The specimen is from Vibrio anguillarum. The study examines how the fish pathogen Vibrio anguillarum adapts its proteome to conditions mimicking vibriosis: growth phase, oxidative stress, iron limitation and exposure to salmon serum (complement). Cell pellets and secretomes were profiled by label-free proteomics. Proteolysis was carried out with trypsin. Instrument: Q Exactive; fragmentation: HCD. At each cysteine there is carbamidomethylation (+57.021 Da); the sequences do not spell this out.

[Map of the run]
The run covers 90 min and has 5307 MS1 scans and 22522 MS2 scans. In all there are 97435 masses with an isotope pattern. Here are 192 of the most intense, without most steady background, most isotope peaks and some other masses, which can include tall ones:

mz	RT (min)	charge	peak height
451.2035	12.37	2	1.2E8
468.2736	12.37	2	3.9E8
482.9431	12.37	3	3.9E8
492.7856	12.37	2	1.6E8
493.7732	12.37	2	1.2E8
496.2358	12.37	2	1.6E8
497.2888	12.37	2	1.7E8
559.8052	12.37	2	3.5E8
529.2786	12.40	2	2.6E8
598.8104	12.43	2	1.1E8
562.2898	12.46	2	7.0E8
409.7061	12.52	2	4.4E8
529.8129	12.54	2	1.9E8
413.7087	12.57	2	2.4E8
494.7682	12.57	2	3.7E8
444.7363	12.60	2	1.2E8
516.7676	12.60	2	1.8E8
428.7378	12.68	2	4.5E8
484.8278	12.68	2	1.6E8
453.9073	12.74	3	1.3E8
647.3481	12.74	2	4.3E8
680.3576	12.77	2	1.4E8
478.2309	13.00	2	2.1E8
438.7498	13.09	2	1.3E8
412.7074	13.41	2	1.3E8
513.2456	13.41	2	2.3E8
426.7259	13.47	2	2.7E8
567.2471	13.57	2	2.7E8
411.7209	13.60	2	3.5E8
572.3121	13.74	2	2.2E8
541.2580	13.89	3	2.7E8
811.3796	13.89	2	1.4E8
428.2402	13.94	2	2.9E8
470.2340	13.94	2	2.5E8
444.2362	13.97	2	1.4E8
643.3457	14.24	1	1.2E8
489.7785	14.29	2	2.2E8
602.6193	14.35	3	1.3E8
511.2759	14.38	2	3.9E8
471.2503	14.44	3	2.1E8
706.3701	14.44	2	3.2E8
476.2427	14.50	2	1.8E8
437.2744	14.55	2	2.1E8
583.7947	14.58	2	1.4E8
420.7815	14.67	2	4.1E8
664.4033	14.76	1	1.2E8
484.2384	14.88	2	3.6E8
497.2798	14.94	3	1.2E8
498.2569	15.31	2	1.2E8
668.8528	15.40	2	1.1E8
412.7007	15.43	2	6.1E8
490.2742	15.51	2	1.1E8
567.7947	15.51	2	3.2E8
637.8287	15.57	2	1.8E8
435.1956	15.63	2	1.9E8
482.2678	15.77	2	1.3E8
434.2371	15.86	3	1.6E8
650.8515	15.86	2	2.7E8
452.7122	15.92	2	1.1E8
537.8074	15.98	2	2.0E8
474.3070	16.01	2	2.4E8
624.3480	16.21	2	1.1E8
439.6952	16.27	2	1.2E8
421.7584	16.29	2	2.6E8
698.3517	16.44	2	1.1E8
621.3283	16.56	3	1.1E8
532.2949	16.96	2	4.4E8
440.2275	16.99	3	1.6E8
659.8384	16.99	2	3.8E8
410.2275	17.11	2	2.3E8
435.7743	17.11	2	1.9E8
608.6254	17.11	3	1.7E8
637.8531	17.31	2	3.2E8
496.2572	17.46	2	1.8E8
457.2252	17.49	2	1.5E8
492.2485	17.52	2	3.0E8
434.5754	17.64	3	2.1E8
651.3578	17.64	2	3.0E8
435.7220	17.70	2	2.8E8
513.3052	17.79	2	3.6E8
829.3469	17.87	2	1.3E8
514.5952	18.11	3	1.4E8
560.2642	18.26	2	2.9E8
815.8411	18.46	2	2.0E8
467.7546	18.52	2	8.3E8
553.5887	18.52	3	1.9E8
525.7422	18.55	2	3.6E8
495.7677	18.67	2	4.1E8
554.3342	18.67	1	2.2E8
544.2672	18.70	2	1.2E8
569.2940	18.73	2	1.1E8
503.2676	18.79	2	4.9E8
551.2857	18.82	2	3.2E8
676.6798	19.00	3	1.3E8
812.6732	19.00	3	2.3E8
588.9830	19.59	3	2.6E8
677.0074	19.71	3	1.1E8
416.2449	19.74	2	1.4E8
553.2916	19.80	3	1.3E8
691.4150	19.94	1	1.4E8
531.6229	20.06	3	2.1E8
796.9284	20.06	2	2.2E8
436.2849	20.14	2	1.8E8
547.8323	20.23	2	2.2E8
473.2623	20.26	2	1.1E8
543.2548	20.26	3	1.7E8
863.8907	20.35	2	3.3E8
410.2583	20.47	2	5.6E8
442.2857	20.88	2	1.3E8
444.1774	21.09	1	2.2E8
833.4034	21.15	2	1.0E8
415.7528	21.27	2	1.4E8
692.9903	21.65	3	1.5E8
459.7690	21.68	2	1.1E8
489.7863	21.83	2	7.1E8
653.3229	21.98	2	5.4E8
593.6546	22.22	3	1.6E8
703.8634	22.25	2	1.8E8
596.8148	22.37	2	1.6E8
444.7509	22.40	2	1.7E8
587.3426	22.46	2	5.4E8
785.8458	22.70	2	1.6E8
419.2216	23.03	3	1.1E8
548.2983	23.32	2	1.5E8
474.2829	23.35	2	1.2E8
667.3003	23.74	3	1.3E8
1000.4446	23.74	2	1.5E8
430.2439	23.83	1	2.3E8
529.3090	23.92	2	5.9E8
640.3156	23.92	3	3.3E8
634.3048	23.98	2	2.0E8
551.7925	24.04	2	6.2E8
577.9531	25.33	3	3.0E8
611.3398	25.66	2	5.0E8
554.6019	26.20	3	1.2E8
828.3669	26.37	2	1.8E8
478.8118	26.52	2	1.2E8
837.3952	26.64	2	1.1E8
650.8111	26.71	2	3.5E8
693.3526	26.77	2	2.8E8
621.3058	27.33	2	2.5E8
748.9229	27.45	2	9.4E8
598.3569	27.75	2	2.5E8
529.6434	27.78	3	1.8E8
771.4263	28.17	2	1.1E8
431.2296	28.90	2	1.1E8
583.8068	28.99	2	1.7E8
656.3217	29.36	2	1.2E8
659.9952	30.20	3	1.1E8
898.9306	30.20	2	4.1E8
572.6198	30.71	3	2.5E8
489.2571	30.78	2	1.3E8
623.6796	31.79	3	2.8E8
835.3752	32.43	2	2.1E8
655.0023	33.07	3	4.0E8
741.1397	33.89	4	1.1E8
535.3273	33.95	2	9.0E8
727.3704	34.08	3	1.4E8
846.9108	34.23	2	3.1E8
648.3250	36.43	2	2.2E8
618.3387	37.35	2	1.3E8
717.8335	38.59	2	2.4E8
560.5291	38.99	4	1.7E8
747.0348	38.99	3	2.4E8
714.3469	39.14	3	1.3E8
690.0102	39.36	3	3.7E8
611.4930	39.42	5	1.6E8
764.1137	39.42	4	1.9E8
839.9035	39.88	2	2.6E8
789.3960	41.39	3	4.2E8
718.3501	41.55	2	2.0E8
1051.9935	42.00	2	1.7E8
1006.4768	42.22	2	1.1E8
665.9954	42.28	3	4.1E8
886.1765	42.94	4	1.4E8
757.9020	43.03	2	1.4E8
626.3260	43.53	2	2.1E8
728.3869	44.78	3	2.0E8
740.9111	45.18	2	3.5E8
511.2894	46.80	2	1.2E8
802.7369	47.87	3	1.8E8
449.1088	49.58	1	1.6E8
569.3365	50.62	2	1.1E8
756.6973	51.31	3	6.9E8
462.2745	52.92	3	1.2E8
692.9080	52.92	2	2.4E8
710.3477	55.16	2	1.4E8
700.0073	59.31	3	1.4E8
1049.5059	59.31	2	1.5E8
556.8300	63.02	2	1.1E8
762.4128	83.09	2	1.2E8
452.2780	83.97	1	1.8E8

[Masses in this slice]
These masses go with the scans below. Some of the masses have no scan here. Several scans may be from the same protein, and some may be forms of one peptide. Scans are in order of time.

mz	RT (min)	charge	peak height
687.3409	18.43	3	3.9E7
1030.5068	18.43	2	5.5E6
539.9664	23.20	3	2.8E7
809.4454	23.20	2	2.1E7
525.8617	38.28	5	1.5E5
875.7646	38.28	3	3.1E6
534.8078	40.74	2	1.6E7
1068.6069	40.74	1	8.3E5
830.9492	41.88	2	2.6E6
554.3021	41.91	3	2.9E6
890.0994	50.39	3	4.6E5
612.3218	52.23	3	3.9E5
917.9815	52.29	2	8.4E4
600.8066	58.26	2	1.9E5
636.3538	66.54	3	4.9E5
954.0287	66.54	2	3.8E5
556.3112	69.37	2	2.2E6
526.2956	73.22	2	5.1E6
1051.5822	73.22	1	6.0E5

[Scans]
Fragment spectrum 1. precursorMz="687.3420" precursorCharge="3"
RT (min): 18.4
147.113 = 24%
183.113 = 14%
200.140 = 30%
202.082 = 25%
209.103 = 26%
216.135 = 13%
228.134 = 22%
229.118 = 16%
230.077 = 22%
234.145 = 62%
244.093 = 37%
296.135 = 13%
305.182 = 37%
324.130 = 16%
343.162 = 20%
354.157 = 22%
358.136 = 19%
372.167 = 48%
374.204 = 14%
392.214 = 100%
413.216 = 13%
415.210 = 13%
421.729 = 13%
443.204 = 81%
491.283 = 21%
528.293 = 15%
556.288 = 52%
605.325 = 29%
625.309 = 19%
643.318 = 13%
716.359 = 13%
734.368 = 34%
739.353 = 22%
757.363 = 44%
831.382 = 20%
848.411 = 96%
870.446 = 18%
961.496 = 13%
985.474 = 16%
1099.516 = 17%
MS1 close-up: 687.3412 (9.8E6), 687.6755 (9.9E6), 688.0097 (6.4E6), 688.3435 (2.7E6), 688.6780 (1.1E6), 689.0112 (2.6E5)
Assignment: FSHAISNLDNINENVSASK
Match confidence: 99%
Protein: Flagellin D (flaD, Q56571)
Assignments:
147.113	y1
200.140	int. NL-CO
202.082	int. SN
209.103	int. HA
216.135	y2-H2O
228.134	int. NL
229.118	int. LD
230.077	int. DN
234.145	y2
244.093	int. NE
296.135	int. SHA
305.182	y3
343.162	int. NLD
354.157	b3-H2O
358.136	int. NEN
372.167	b3
374.204	y4-H2O
392.214	y4
415.210	a4
443.204	b4
491.283	y5
528.293	a5
556.288	b5
605.325	y6
625.309	b6-H2O
643.318	b6
716.359	y7-H2O
734.368	y7
739.353	b7-H2O
757.363	b7
831.382	y8-NH3
848.411	y8
870.446	b8
961.496	y9
985.474	b9
1099.516	b10

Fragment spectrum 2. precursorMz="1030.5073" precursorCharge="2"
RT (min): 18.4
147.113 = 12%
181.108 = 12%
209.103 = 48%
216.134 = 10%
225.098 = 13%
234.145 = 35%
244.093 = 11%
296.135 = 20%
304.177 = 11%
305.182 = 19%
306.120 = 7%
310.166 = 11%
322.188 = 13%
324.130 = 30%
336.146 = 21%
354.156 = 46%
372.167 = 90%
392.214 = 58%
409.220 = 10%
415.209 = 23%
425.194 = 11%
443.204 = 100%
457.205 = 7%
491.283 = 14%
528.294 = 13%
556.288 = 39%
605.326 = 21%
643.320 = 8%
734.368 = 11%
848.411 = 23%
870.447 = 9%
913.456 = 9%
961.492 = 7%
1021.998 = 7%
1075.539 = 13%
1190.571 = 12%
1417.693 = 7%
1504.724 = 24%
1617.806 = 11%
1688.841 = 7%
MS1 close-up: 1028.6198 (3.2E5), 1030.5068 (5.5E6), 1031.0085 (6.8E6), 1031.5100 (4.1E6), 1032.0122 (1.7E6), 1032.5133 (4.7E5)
Same neutral mass as scan 1, in a different charge state and at about the same time. The peaks in common include scan 1's y2, y3, y4, y5, y6, y7, y8 and y9.
Assignment: FSHAISNLDNINENVSASK
Match confidence: 99%
Protein: Flagellin D (flaD, Q56571)
Assignments:
147.113	y1
181.108	int. HA-CO
209.103	int. HA
216.134	y2-H2O
225.098	int. SH
234.145	y2
244.093	int. NE
296.135	int. SHA
305.182	y3
322.188	int. HAI
354.156	b3-H2O
372.167	b3
392.214	y4
409.220	int. SHAI
415.209	a4
425.194	b4-H2O
443.204	b4
457.205	int. NLDN
491.283	y5
528.294	a5
556.288	b5
605.326	y6
643.320	b6
734.368	y7
848.411	y8
870.447	b8
913.456	y17^2
961.492	y9
1021.998	precursor-NH3^2
1075.539	y10
1190.571	y11
1417.693	y13
1504.724	y14
1617.806	y15
1688.841	y16

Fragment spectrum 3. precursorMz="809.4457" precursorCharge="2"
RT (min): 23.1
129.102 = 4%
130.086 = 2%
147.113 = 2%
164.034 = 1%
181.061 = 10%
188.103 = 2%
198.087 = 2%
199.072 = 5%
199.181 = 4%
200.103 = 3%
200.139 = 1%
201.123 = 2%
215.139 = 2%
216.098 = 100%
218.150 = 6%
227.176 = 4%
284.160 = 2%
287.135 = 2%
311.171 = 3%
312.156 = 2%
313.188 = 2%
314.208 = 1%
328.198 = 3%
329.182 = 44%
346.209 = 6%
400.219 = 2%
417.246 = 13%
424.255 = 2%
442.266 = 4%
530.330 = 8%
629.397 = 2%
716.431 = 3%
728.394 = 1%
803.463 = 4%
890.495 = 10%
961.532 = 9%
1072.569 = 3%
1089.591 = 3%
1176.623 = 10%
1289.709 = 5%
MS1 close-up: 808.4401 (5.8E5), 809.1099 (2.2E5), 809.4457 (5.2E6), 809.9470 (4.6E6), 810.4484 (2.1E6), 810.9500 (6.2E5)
Assignment: SQILSQASSSVLAQAK
Match confidence: 99%
Protein: Flagellin D (flaD, Q56571) (or a close relative)
Assignments:
129.102	y1-H2O
130.086	y1-NH3
147.113	y1
188.103	a2
198.087	b2-H2O
199.072	b2-NH3
199.181	int. IL-CO
200.103	int. QA
200.139	y2-H2O
201.123	y2-NH3
216.098	b2
218.150	y2
227.176	int. IL
287.135	int. SQA
311.171	b3-H2O
312.156	b3-NH3
313.188	int. LAQ
314.208	int. ILS
328.198	y3-H2O
329.182	b3
346.209	y3
400.219	y4-NH3
417.246	y4
424.255	b4-H2O
442.266	b4
530.330	y5
629.397	y6
716.431	y7
728.394	b7
803.463	y8
890.495	y9
961.532	y10
1072.569	y11-NH3
1089.591	y11
1176.623	y12
1289.709	y13

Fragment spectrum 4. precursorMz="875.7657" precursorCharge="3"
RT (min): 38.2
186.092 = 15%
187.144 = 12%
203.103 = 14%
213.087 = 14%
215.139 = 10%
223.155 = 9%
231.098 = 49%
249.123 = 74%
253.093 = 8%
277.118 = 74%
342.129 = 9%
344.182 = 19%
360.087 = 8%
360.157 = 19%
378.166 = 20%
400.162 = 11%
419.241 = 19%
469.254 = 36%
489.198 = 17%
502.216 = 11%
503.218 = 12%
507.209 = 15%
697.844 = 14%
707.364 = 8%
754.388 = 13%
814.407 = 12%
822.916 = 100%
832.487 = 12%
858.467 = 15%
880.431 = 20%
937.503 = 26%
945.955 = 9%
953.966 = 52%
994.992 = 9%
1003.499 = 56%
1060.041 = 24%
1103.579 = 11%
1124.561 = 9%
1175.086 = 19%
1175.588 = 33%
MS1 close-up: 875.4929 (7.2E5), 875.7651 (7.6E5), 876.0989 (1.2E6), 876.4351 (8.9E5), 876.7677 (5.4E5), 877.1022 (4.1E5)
Assignment: FETEIVFDHINEVDFSQRPFR
Match confidence: 99%
Protein: Thioredoxin reductase (trxB, A0AAW4ARH1)
Assignments:
203.103	int. ET-CO
213.087	int. ET-H2O
231.098	int. ET
249.123	a2
253.093	int. DH
277.118	b2
344.182	int. TEI
360.157	b3-H2O
378.166	b3
400.162	int. FDH
419.241	y3
469.254	y7^2
489.198	b4-H2O
507.209	b4
697.844	y11^2
754.388	y12^2
814.407	y13-NH3^2
822.916	y13^2
880.431	y14^2
937.503	y7
953.966	y15^2
994.992	y16-NH3^2
1003.499	y16^2
1060.041	y17^2
1124.561	y18^2
1175.086	y19^2
1175.588	y19^2 13C

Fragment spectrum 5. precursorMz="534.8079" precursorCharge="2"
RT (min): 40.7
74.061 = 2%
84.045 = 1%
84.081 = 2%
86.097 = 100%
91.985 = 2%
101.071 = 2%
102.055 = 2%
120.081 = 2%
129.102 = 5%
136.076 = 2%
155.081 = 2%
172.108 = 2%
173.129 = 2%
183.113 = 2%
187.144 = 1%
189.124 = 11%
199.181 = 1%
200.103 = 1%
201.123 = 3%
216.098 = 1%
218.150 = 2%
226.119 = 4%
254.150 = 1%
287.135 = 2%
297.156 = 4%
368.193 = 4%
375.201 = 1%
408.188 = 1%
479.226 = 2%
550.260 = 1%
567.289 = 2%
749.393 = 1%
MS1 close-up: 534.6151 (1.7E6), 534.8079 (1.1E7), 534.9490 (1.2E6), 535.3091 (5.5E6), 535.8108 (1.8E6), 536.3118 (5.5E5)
Assignment: QAPQAALSLLG
Match confidence: 90%
Protein: Flagellin D (flaD, Q56571)
Assignments:
84.045	imm. Q-NH3
86.097	imm. L/I
101.071	a1
172.108	a2
173.129	int. LS-CO
183.113	int. LS-H2O
189.124	y2
200.103	b2
201.123	int. LS
226.119	int. PQ
297.156	b3
368.193	int. APQA
408.188	b4-NH3
479.226	b5-NH3
550.260	b6-NH3
567.289	b6
749.393	b8-H2O

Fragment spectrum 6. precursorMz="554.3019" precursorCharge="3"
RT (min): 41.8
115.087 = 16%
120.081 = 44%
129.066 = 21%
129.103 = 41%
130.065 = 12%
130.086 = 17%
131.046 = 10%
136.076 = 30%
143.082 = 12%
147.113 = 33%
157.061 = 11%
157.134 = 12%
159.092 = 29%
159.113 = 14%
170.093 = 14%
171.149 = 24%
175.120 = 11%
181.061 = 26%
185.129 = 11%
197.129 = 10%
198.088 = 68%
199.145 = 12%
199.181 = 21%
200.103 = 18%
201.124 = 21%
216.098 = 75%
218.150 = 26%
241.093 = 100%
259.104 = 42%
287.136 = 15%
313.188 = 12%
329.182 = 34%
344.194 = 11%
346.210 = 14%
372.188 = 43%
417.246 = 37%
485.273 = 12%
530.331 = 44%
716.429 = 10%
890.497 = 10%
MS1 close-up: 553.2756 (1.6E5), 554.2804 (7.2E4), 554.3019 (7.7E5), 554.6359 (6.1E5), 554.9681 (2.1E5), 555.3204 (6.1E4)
Relative to scan 3, the neutral mass is about 43.01 Da heavier. Recurring here: scan 3's y1, y2, y3, y4, y5, y7 and y9. Shifted by that mass: that scan's b2 to 259.104, b3 to 372.188, b4 to 485.273.
Assignment: [Carbamyl]-SQILSQASSSVLAQAK
Match confidence: 90%
Protein: Flagellin D (flaD, Q56571) (or a close relative)
Assignments:
129.103	y1-H2O
130.086	y1-NH3
131.046	b1
147.113	y1
157.134	int. LA-CO
185.129	int. LA
198.088	int. SQ-H2O
200.103	int. QA
201.124	y2-NH3
216.098	int. SQ
218.150	y2
241.093	b2-H2O
259.104	b2
287.136	int. SQA
313.188	int. LAQ
329.182	y3-NH3
344.194	a3
346.210	y3
372.188	b3
417.246	y4
485.273	b4
530.331	y5
716.429	y7
890.497	y9

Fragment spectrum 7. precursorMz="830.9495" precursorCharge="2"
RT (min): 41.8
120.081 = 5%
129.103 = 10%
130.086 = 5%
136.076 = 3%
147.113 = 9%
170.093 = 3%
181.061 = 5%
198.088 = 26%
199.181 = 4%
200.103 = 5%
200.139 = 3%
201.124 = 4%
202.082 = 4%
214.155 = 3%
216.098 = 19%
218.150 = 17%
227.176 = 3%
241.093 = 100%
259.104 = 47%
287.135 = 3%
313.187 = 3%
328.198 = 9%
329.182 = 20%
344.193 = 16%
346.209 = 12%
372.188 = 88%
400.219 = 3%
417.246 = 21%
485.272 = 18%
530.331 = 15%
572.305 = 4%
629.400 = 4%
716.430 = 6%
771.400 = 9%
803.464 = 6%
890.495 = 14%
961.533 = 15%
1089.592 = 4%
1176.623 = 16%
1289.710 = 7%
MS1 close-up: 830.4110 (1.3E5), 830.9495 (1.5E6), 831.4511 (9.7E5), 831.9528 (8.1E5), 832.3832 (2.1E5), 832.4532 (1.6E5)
Same neutral mass as scan 6, in a different charge state and at about the same time. The peaks in common include scan 6's b4, y1, y2, y3, y4, y5, y7 and y9.
Assignment: [Carbamyl]-SQILSQASSSVLAQAK
Match confidence: 90%
Protein: Flagellin D (flaD, Q56571) (or a close relative)
Assignments:
129.103	y1-H2O
130.086	y1-NH3
147.113	y1
198.088	int. SQ-H2O
199.181	int. IL-CO
200.103	int. QA
200.139	y2-H2O
201.124	y2-NH3
216.098	int. SQ
218.150	y2
227.176	int. IL
241.093	b2-H2O
259.104	b2
287.135	int. SQA
313.187	int. LAQ
328.198	y3-H2O
329.182	y3-NH3
344.193	a3
346.209	y3
372.188	b3
400.219	y4-NH3
417.246	y4
485.272	b4
530.331	y5
572.305	b5
629.400	y6
716.430	y7
771.400	b7
803.464	y8
890.495	y9
961.533	y10
1089.592	y11
1176.623	y12
1289.710	y13

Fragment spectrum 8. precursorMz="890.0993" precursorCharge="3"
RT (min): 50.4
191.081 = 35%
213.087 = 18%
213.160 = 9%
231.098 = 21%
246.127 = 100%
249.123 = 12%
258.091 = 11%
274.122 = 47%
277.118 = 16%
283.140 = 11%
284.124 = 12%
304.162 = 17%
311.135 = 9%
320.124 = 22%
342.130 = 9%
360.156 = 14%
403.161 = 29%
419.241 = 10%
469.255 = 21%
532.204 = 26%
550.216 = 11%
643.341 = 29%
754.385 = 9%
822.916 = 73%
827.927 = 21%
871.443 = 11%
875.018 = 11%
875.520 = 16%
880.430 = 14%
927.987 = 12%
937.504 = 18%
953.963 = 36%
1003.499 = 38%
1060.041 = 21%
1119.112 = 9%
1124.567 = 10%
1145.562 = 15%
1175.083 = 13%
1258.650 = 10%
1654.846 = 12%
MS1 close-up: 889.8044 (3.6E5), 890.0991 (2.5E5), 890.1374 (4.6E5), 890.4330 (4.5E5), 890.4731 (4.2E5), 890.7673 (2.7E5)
Compared with scan 4, this peptide measures about 43.00 Da heavier. The peaks in common include scan 4's y12^2, y13^2, y14^2, y15^2, y16^2, y17^2, y18^2 and y19^2. Moved by the same mass: scan 4's b2 to 320.124, b4 to 550.216.
Assignment: [Carbamyl]-FETEIVFDHINEVDFSQRPFR
Match confidence: 85%
Other candidates: anything else (confidence 15%)
Protein: Thioredoxin reductase (trxB, A0AAW4ARH1)
Assignments:
191.081	b1
213.087	int. ET-H2O
213.160	int. IV
231.098	int. ET
320.124	b2
403.161	b3-H2O
419.241	y3
469.255	y7^2
532.204	b4-H2O
550.216	b4
754.385	y12^2
822.916	y13^2
880.430	y14^2
937.504	y7
953.963	y15^2
1003.499	y16^2
1060.041	y17^2
1124.567	y18^2
1175.083	y19^2

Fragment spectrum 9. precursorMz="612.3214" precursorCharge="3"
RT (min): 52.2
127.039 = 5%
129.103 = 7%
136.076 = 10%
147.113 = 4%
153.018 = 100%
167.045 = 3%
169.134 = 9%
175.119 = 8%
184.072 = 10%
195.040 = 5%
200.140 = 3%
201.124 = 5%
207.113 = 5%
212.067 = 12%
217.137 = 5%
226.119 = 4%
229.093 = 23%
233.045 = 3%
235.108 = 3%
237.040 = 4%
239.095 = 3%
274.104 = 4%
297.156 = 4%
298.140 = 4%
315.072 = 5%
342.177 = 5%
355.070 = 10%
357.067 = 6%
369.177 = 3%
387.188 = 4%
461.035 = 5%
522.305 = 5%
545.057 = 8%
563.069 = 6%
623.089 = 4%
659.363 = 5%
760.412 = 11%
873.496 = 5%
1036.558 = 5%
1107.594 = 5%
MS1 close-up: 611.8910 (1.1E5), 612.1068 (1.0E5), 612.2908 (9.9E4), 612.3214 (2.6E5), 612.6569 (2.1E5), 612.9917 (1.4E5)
Assignment: NNLADSLAYITHSFLR
Match confidence: 99%
Protein: Insecticidal toxin complex protein TcbA (JM15, Q83XJ1)
Assignments:
136.076	imm. Y
175.119	y1
212.067	b2-NH3
229.093	b2
274.104	int. ADS
342.177	b3
387.188	int. LADS
522.305	y4
659.363	y5
760.412	y6
873.496	y7
1036.558	y8
1107.594	y9

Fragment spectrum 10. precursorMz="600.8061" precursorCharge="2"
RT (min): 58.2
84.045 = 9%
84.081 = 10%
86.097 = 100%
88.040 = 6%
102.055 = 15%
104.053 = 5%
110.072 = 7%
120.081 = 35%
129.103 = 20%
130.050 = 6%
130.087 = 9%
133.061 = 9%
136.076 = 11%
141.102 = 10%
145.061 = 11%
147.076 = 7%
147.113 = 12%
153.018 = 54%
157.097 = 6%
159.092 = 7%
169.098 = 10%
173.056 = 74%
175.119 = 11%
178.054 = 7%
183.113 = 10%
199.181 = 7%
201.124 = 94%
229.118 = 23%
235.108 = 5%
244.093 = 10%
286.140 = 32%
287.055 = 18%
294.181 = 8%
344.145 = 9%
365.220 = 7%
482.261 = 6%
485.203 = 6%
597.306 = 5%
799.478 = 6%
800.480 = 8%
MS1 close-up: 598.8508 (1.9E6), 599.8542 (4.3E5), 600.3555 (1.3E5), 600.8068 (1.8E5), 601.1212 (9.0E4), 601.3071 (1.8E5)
Assignment: DLDFLTMAFK
Match confidence: 99%
Protein: Insecticidal toxin complex protein TcbA (JM15, Q83XJ1)
Assignments:
84.081	imm. K-NH3
86.097	imm. L/I
88.040	a1
104.053	imm. M
120.081	imm. F
129.103	y1-H2O
130.087	y1-NH3
147.113	y1
201.124	a2
229.118	b2
294.181	y2
344.145	b3
365.220	y3
597.306	y5

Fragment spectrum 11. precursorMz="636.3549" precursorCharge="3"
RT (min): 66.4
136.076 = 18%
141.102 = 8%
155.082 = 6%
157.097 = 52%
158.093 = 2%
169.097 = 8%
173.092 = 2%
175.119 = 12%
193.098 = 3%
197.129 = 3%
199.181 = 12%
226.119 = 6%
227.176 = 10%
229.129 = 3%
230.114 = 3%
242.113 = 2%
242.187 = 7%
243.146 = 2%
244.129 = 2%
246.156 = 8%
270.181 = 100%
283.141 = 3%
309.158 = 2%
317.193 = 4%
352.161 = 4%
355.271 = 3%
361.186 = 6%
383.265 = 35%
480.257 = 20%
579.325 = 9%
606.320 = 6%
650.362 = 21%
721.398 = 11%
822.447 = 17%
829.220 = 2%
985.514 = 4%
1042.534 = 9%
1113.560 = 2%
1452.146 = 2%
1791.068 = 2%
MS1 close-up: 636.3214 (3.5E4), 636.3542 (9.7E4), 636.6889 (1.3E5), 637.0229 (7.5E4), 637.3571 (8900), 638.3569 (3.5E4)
Assignment: [Carbamyl]-LLILGSGPAGYTAAVYAAR
Match confidence: 90%
Protein: Thioredoxin reductase (trxB, A0AAW4ARH1)
Assignments:
136.076	imm. Y
141.102	int. PA-CO
155.082	int. GP
157.097	b1
158.093	y1-NH3
169.097	int. PA
173.092	int. TA
175.119	y1
199.181	int. LI-CO
226.119	int. GPA
227.176	int. LI
229.129	y2-NH3
242.113	int. SGP
242.187	a2
244.129	int. TAA
246.156	y2
270.181	b2
283.141	int. GPAG
317.193	y3
355.271	a3
383.265	b3
480.257	y4
579.325	y5
650.362	y6
721.398	y7
822.447	y8
985.514	y9
1042.534	y10
1113.560	y11

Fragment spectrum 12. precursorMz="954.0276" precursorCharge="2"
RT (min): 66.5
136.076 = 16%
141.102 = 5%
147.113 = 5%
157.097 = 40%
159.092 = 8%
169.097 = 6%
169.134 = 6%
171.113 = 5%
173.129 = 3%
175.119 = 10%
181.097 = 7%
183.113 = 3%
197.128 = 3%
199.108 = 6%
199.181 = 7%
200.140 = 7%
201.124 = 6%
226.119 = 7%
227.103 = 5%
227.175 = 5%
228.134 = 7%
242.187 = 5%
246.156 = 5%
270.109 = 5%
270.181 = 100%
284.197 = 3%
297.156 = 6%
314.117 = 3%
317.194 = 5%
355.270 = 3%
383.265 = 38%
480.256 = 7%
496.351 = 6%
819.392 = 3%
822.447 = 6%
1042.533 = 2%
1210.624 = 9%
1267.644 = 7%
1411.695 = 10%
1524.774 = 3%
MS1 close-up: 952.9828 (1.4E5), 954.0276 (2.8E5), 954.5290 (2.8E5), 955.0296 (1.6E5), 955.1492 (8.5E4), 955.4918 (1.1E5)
Same neutral mass as scan 11, at another charge and at about the same time. The peaks in common include that scan's b2, b3, y1, y2, y3, y4, y8 and y10.
Assignment: [Carbamyl]-LLILGSGPAGYTAAVYAAR
Match confidence: 90%
Protein: Thioredoxin reductase (trxB, A0AAW4ARH1)
Assignments:
136.076	imm. Y
141.102	int. PA-CO
157.097	b1
169.097	int. PA
171.113	int. LG
175.119	y1
199.181	int. LI-CO
226.119	int. GPA
227.175	int. LI
242.187	a2
246.156	y2
270.181	b2
284.197	int. ILG
317.194	y3
355.270	a3
383.265	b3
480.256	y4
496.351	b4
822.447	y8
1042.533	y10
1210.624	y12
1267.644	y13
1411.695	y15
1524.774	y16

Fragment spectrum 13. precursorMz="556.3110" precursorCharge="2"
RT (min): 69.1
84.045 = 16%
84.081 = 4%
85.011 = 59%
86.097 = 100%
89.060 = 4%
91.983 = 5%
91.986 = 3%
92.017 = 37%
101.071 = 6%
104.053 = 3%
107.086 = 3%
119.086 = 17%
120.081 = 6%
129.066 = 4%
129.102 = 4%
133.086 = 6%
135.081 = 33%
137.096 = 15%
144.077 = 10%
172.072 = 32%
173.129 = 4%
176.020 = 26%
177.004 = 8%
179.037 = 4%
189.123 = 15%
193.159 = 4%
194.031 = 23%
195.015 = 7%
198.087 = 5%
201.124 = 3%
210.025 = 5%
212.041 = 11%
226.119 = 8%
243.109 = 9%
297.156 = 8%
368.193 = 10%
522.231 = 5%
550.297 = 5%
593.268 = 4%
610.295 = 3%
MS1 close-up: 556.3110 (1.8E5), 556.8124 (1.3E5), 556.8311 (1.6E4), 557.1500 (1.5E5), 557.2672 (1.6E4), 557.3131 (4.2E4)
Assignment: [Carbamyl]-QAPQAALSLLG
Match confidence: 40%
Other candidates: anything else (confidence 60%)
Protein: Flagellin D (flaD, Q56571), if the peptide is right
Assignments:
84.045	imm. Q-NH3
86.097	imm. L/I
101.071	imm. Q
144.077	a1
172.072	b1
189.123	y2
243.109	b2
297.156	int. APQ
368.193	int. APQA
522.231	b5-NH3
593.268	b6-NH3
610.295	b6

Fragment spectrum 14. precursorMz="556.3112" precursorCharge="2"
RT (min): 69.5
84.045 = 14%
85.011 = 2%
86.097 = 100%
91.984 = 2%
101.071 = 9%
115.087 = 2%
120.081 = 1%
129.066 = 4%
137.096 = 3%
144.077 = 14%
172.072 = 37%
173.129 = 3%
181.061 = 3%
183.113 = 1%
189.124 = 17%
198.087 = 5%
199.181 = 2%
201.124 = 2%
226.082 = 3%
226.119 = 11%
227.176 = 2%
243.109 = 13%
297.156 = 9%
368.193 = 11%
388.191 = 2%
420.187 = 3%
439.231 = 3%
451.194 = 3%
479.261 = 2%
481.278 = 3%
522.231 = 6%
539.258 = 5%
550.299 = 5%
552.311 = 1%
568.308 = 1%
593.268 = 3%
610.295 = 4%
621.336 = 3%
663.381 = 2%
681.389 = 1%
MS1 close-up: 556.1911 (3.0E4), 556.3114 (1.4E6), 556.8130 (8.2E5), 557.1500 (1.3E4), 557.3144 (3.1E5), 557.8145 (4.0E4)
Compared with scan 5, this peptide measures about 43.01 Da heavier. Shared peaks include that scan's y2. Shifted by that mass: that scan's b2 to 243.109, b6 to 610.295.
Assignment: [Carbamyl]-QAPQAALSLLG
Match confidence: 90%
Protein: Flagellin D (flaD, Q56571)
Assignments:
84.045	imm. Q-NH3
86.097	imm. L/I
101.071	imm. Q
144.077	a1
172.072	b1
173.129	int. LS-CO
183.113	int. LS-H2O
189.124	y2
199.181	int. LL-CO
201.124	int. LS
226.082	b2-NH3
226.119	int. PQ
227.176	int. LL
243.109	b2
297.156	int. APQ
368.193	int. APQA
451.194	b4-NH3
481.278	int. PQAAL
522.231	b5-NH3
539.258	b5
568.308	int. PQAALS
593.268	b6-NH3
610.295	b6

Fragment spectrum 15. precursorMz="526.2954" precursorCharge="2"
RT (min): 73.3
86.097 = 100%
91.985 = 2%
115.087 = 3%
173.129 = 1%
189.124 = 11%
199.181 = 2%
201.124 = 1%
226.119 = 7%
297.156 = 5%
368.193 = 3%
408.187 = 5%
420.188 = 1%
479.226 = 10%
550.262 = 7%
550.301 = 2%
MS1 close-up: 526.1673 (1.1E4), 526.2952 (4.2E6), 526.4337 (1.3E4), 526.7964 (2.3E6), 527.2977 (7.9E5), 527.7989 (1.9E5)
Compared with scan 14, this peptide measures about 60.03 Da lighter. Recurring here: scan 14's y2. Moved by the same mass: scan 14's b5 to 479.226, b6 to 550.262.
Assignment: [Gln->pyro-Glu]-QAPQAALSLLG
Match confidence: 90%
Protein: Flagellin D (flaD, Q56571)
Assignments:
86.097	imm. L/I
173.129	int. LS-CO
189.124	y2
201.124	int. LS
226.119	int. PQ
297.156	int. APQ
368.193	int. APQA
408.187	b4
479.226	b5
550.262	b6

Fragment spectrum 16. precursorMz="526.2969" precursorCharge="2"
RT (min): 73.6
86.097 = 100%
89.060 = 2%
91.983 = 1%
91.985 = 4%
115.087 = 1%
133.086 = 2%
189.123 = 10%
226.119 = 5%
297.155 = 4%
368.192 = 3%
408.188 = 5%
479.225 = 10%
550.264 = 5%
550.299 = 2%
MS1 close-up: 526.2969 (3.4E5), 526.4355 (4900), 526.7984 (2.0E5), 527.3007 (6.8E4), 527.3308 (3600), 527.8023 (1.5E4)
The same precursor as scan 15 and at about the same time. Shared peaks include that scan's b4, b5, b6 and y2.
Assignment: [Gln->pyro-Glu]-QAPQAALSLLG
Match confidence: 90%
Protein: Flagellin D (flaD, Q56571)
Assignments:
86.097	imm. L/I
189.123	y2
226.119	int. PQ
297.155	int. APQ
368.192	int. APQA
408.188	b4
479.225	b5
550.264	b6

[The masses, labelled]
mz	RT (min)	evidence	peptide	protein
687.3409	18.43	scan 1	FSHAISNLDNINENVSASK	flaD
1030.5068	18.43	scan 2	FSHAISNLDNINENVSASK	flaD
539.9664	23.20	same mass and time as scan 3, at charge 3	SQILSQASSSVLAQAK	flaD (or a close relative)
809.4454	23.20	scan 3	SQILSQASSSVLAQAK	flaD (or a close relative)
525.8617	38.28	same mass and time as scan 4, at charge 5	FETEIVFDHINEVDFSQRPFR	trxB
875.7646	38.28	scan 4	FETEIVFDHINEVDFSQRPFR	trxB
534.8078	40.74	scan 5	QAPQAALSLLG	flaD
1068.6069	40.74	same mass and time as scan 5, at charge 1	QAPQAALSLLG	flaD
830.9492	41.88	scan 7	[Carbamyl]-SQILSQASSSVLAQAK	flaD (or a close relative)
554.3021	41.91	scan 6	[Carbamyl]-SQILSQASSSVLAQAK	flaD (or a close relative)
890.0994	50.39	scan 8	[Carbamyl]-FETEIVFDHINEVDFSQRPFR	trxB
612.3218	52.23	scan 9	NNLADSLAYITHSFLR	JM15
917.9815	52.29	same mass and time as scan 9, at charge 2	NNLADSLAYITHSFLR	JM15
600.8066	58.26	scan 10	DLDFLTMAFK	JM15
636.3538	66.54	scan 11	[Carbamyl]-LLILGSGPAGYTAAVYAAR	trxB
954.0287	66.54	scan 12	[Carbamyl]-LLILGSGPAGYTAAVYAAR	trxB
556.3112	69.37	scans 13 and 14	[Carbamyl]-QAPQAALSLLG	flaD
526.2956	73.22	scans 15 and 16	[Gln->pyro-Glu]-QAPQAALSLLG	flaD
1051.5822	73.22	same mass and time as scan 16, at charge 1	[Gln->pyro-Glu]-QAPQAALSLLG	flaD

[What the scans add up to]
- Scans 1, 2, 3, 5, 6, 7, 14, 15 and 16: 3 peptides of Flagellin D (flaD, Q56571). These scans cover residues 315-333 and 351-377 of its 377 residues. 1 of the peptides could also come from a close relative. Scan 13 may belong here too.
- Scans 4, 8, 11 and 12: 2 peptides of Thioredoxin reductase (trxB, A0AAW4ARH1). These scans cover residues 9-27 and 76-96 of its 319 residues.
- Scans 9 and 10: 2 peptides of Insecticidal toxin complex protein TcbA (JM15, Q83XJ1). These scans cover residues 205-214 and 346-361 of its 464 residues.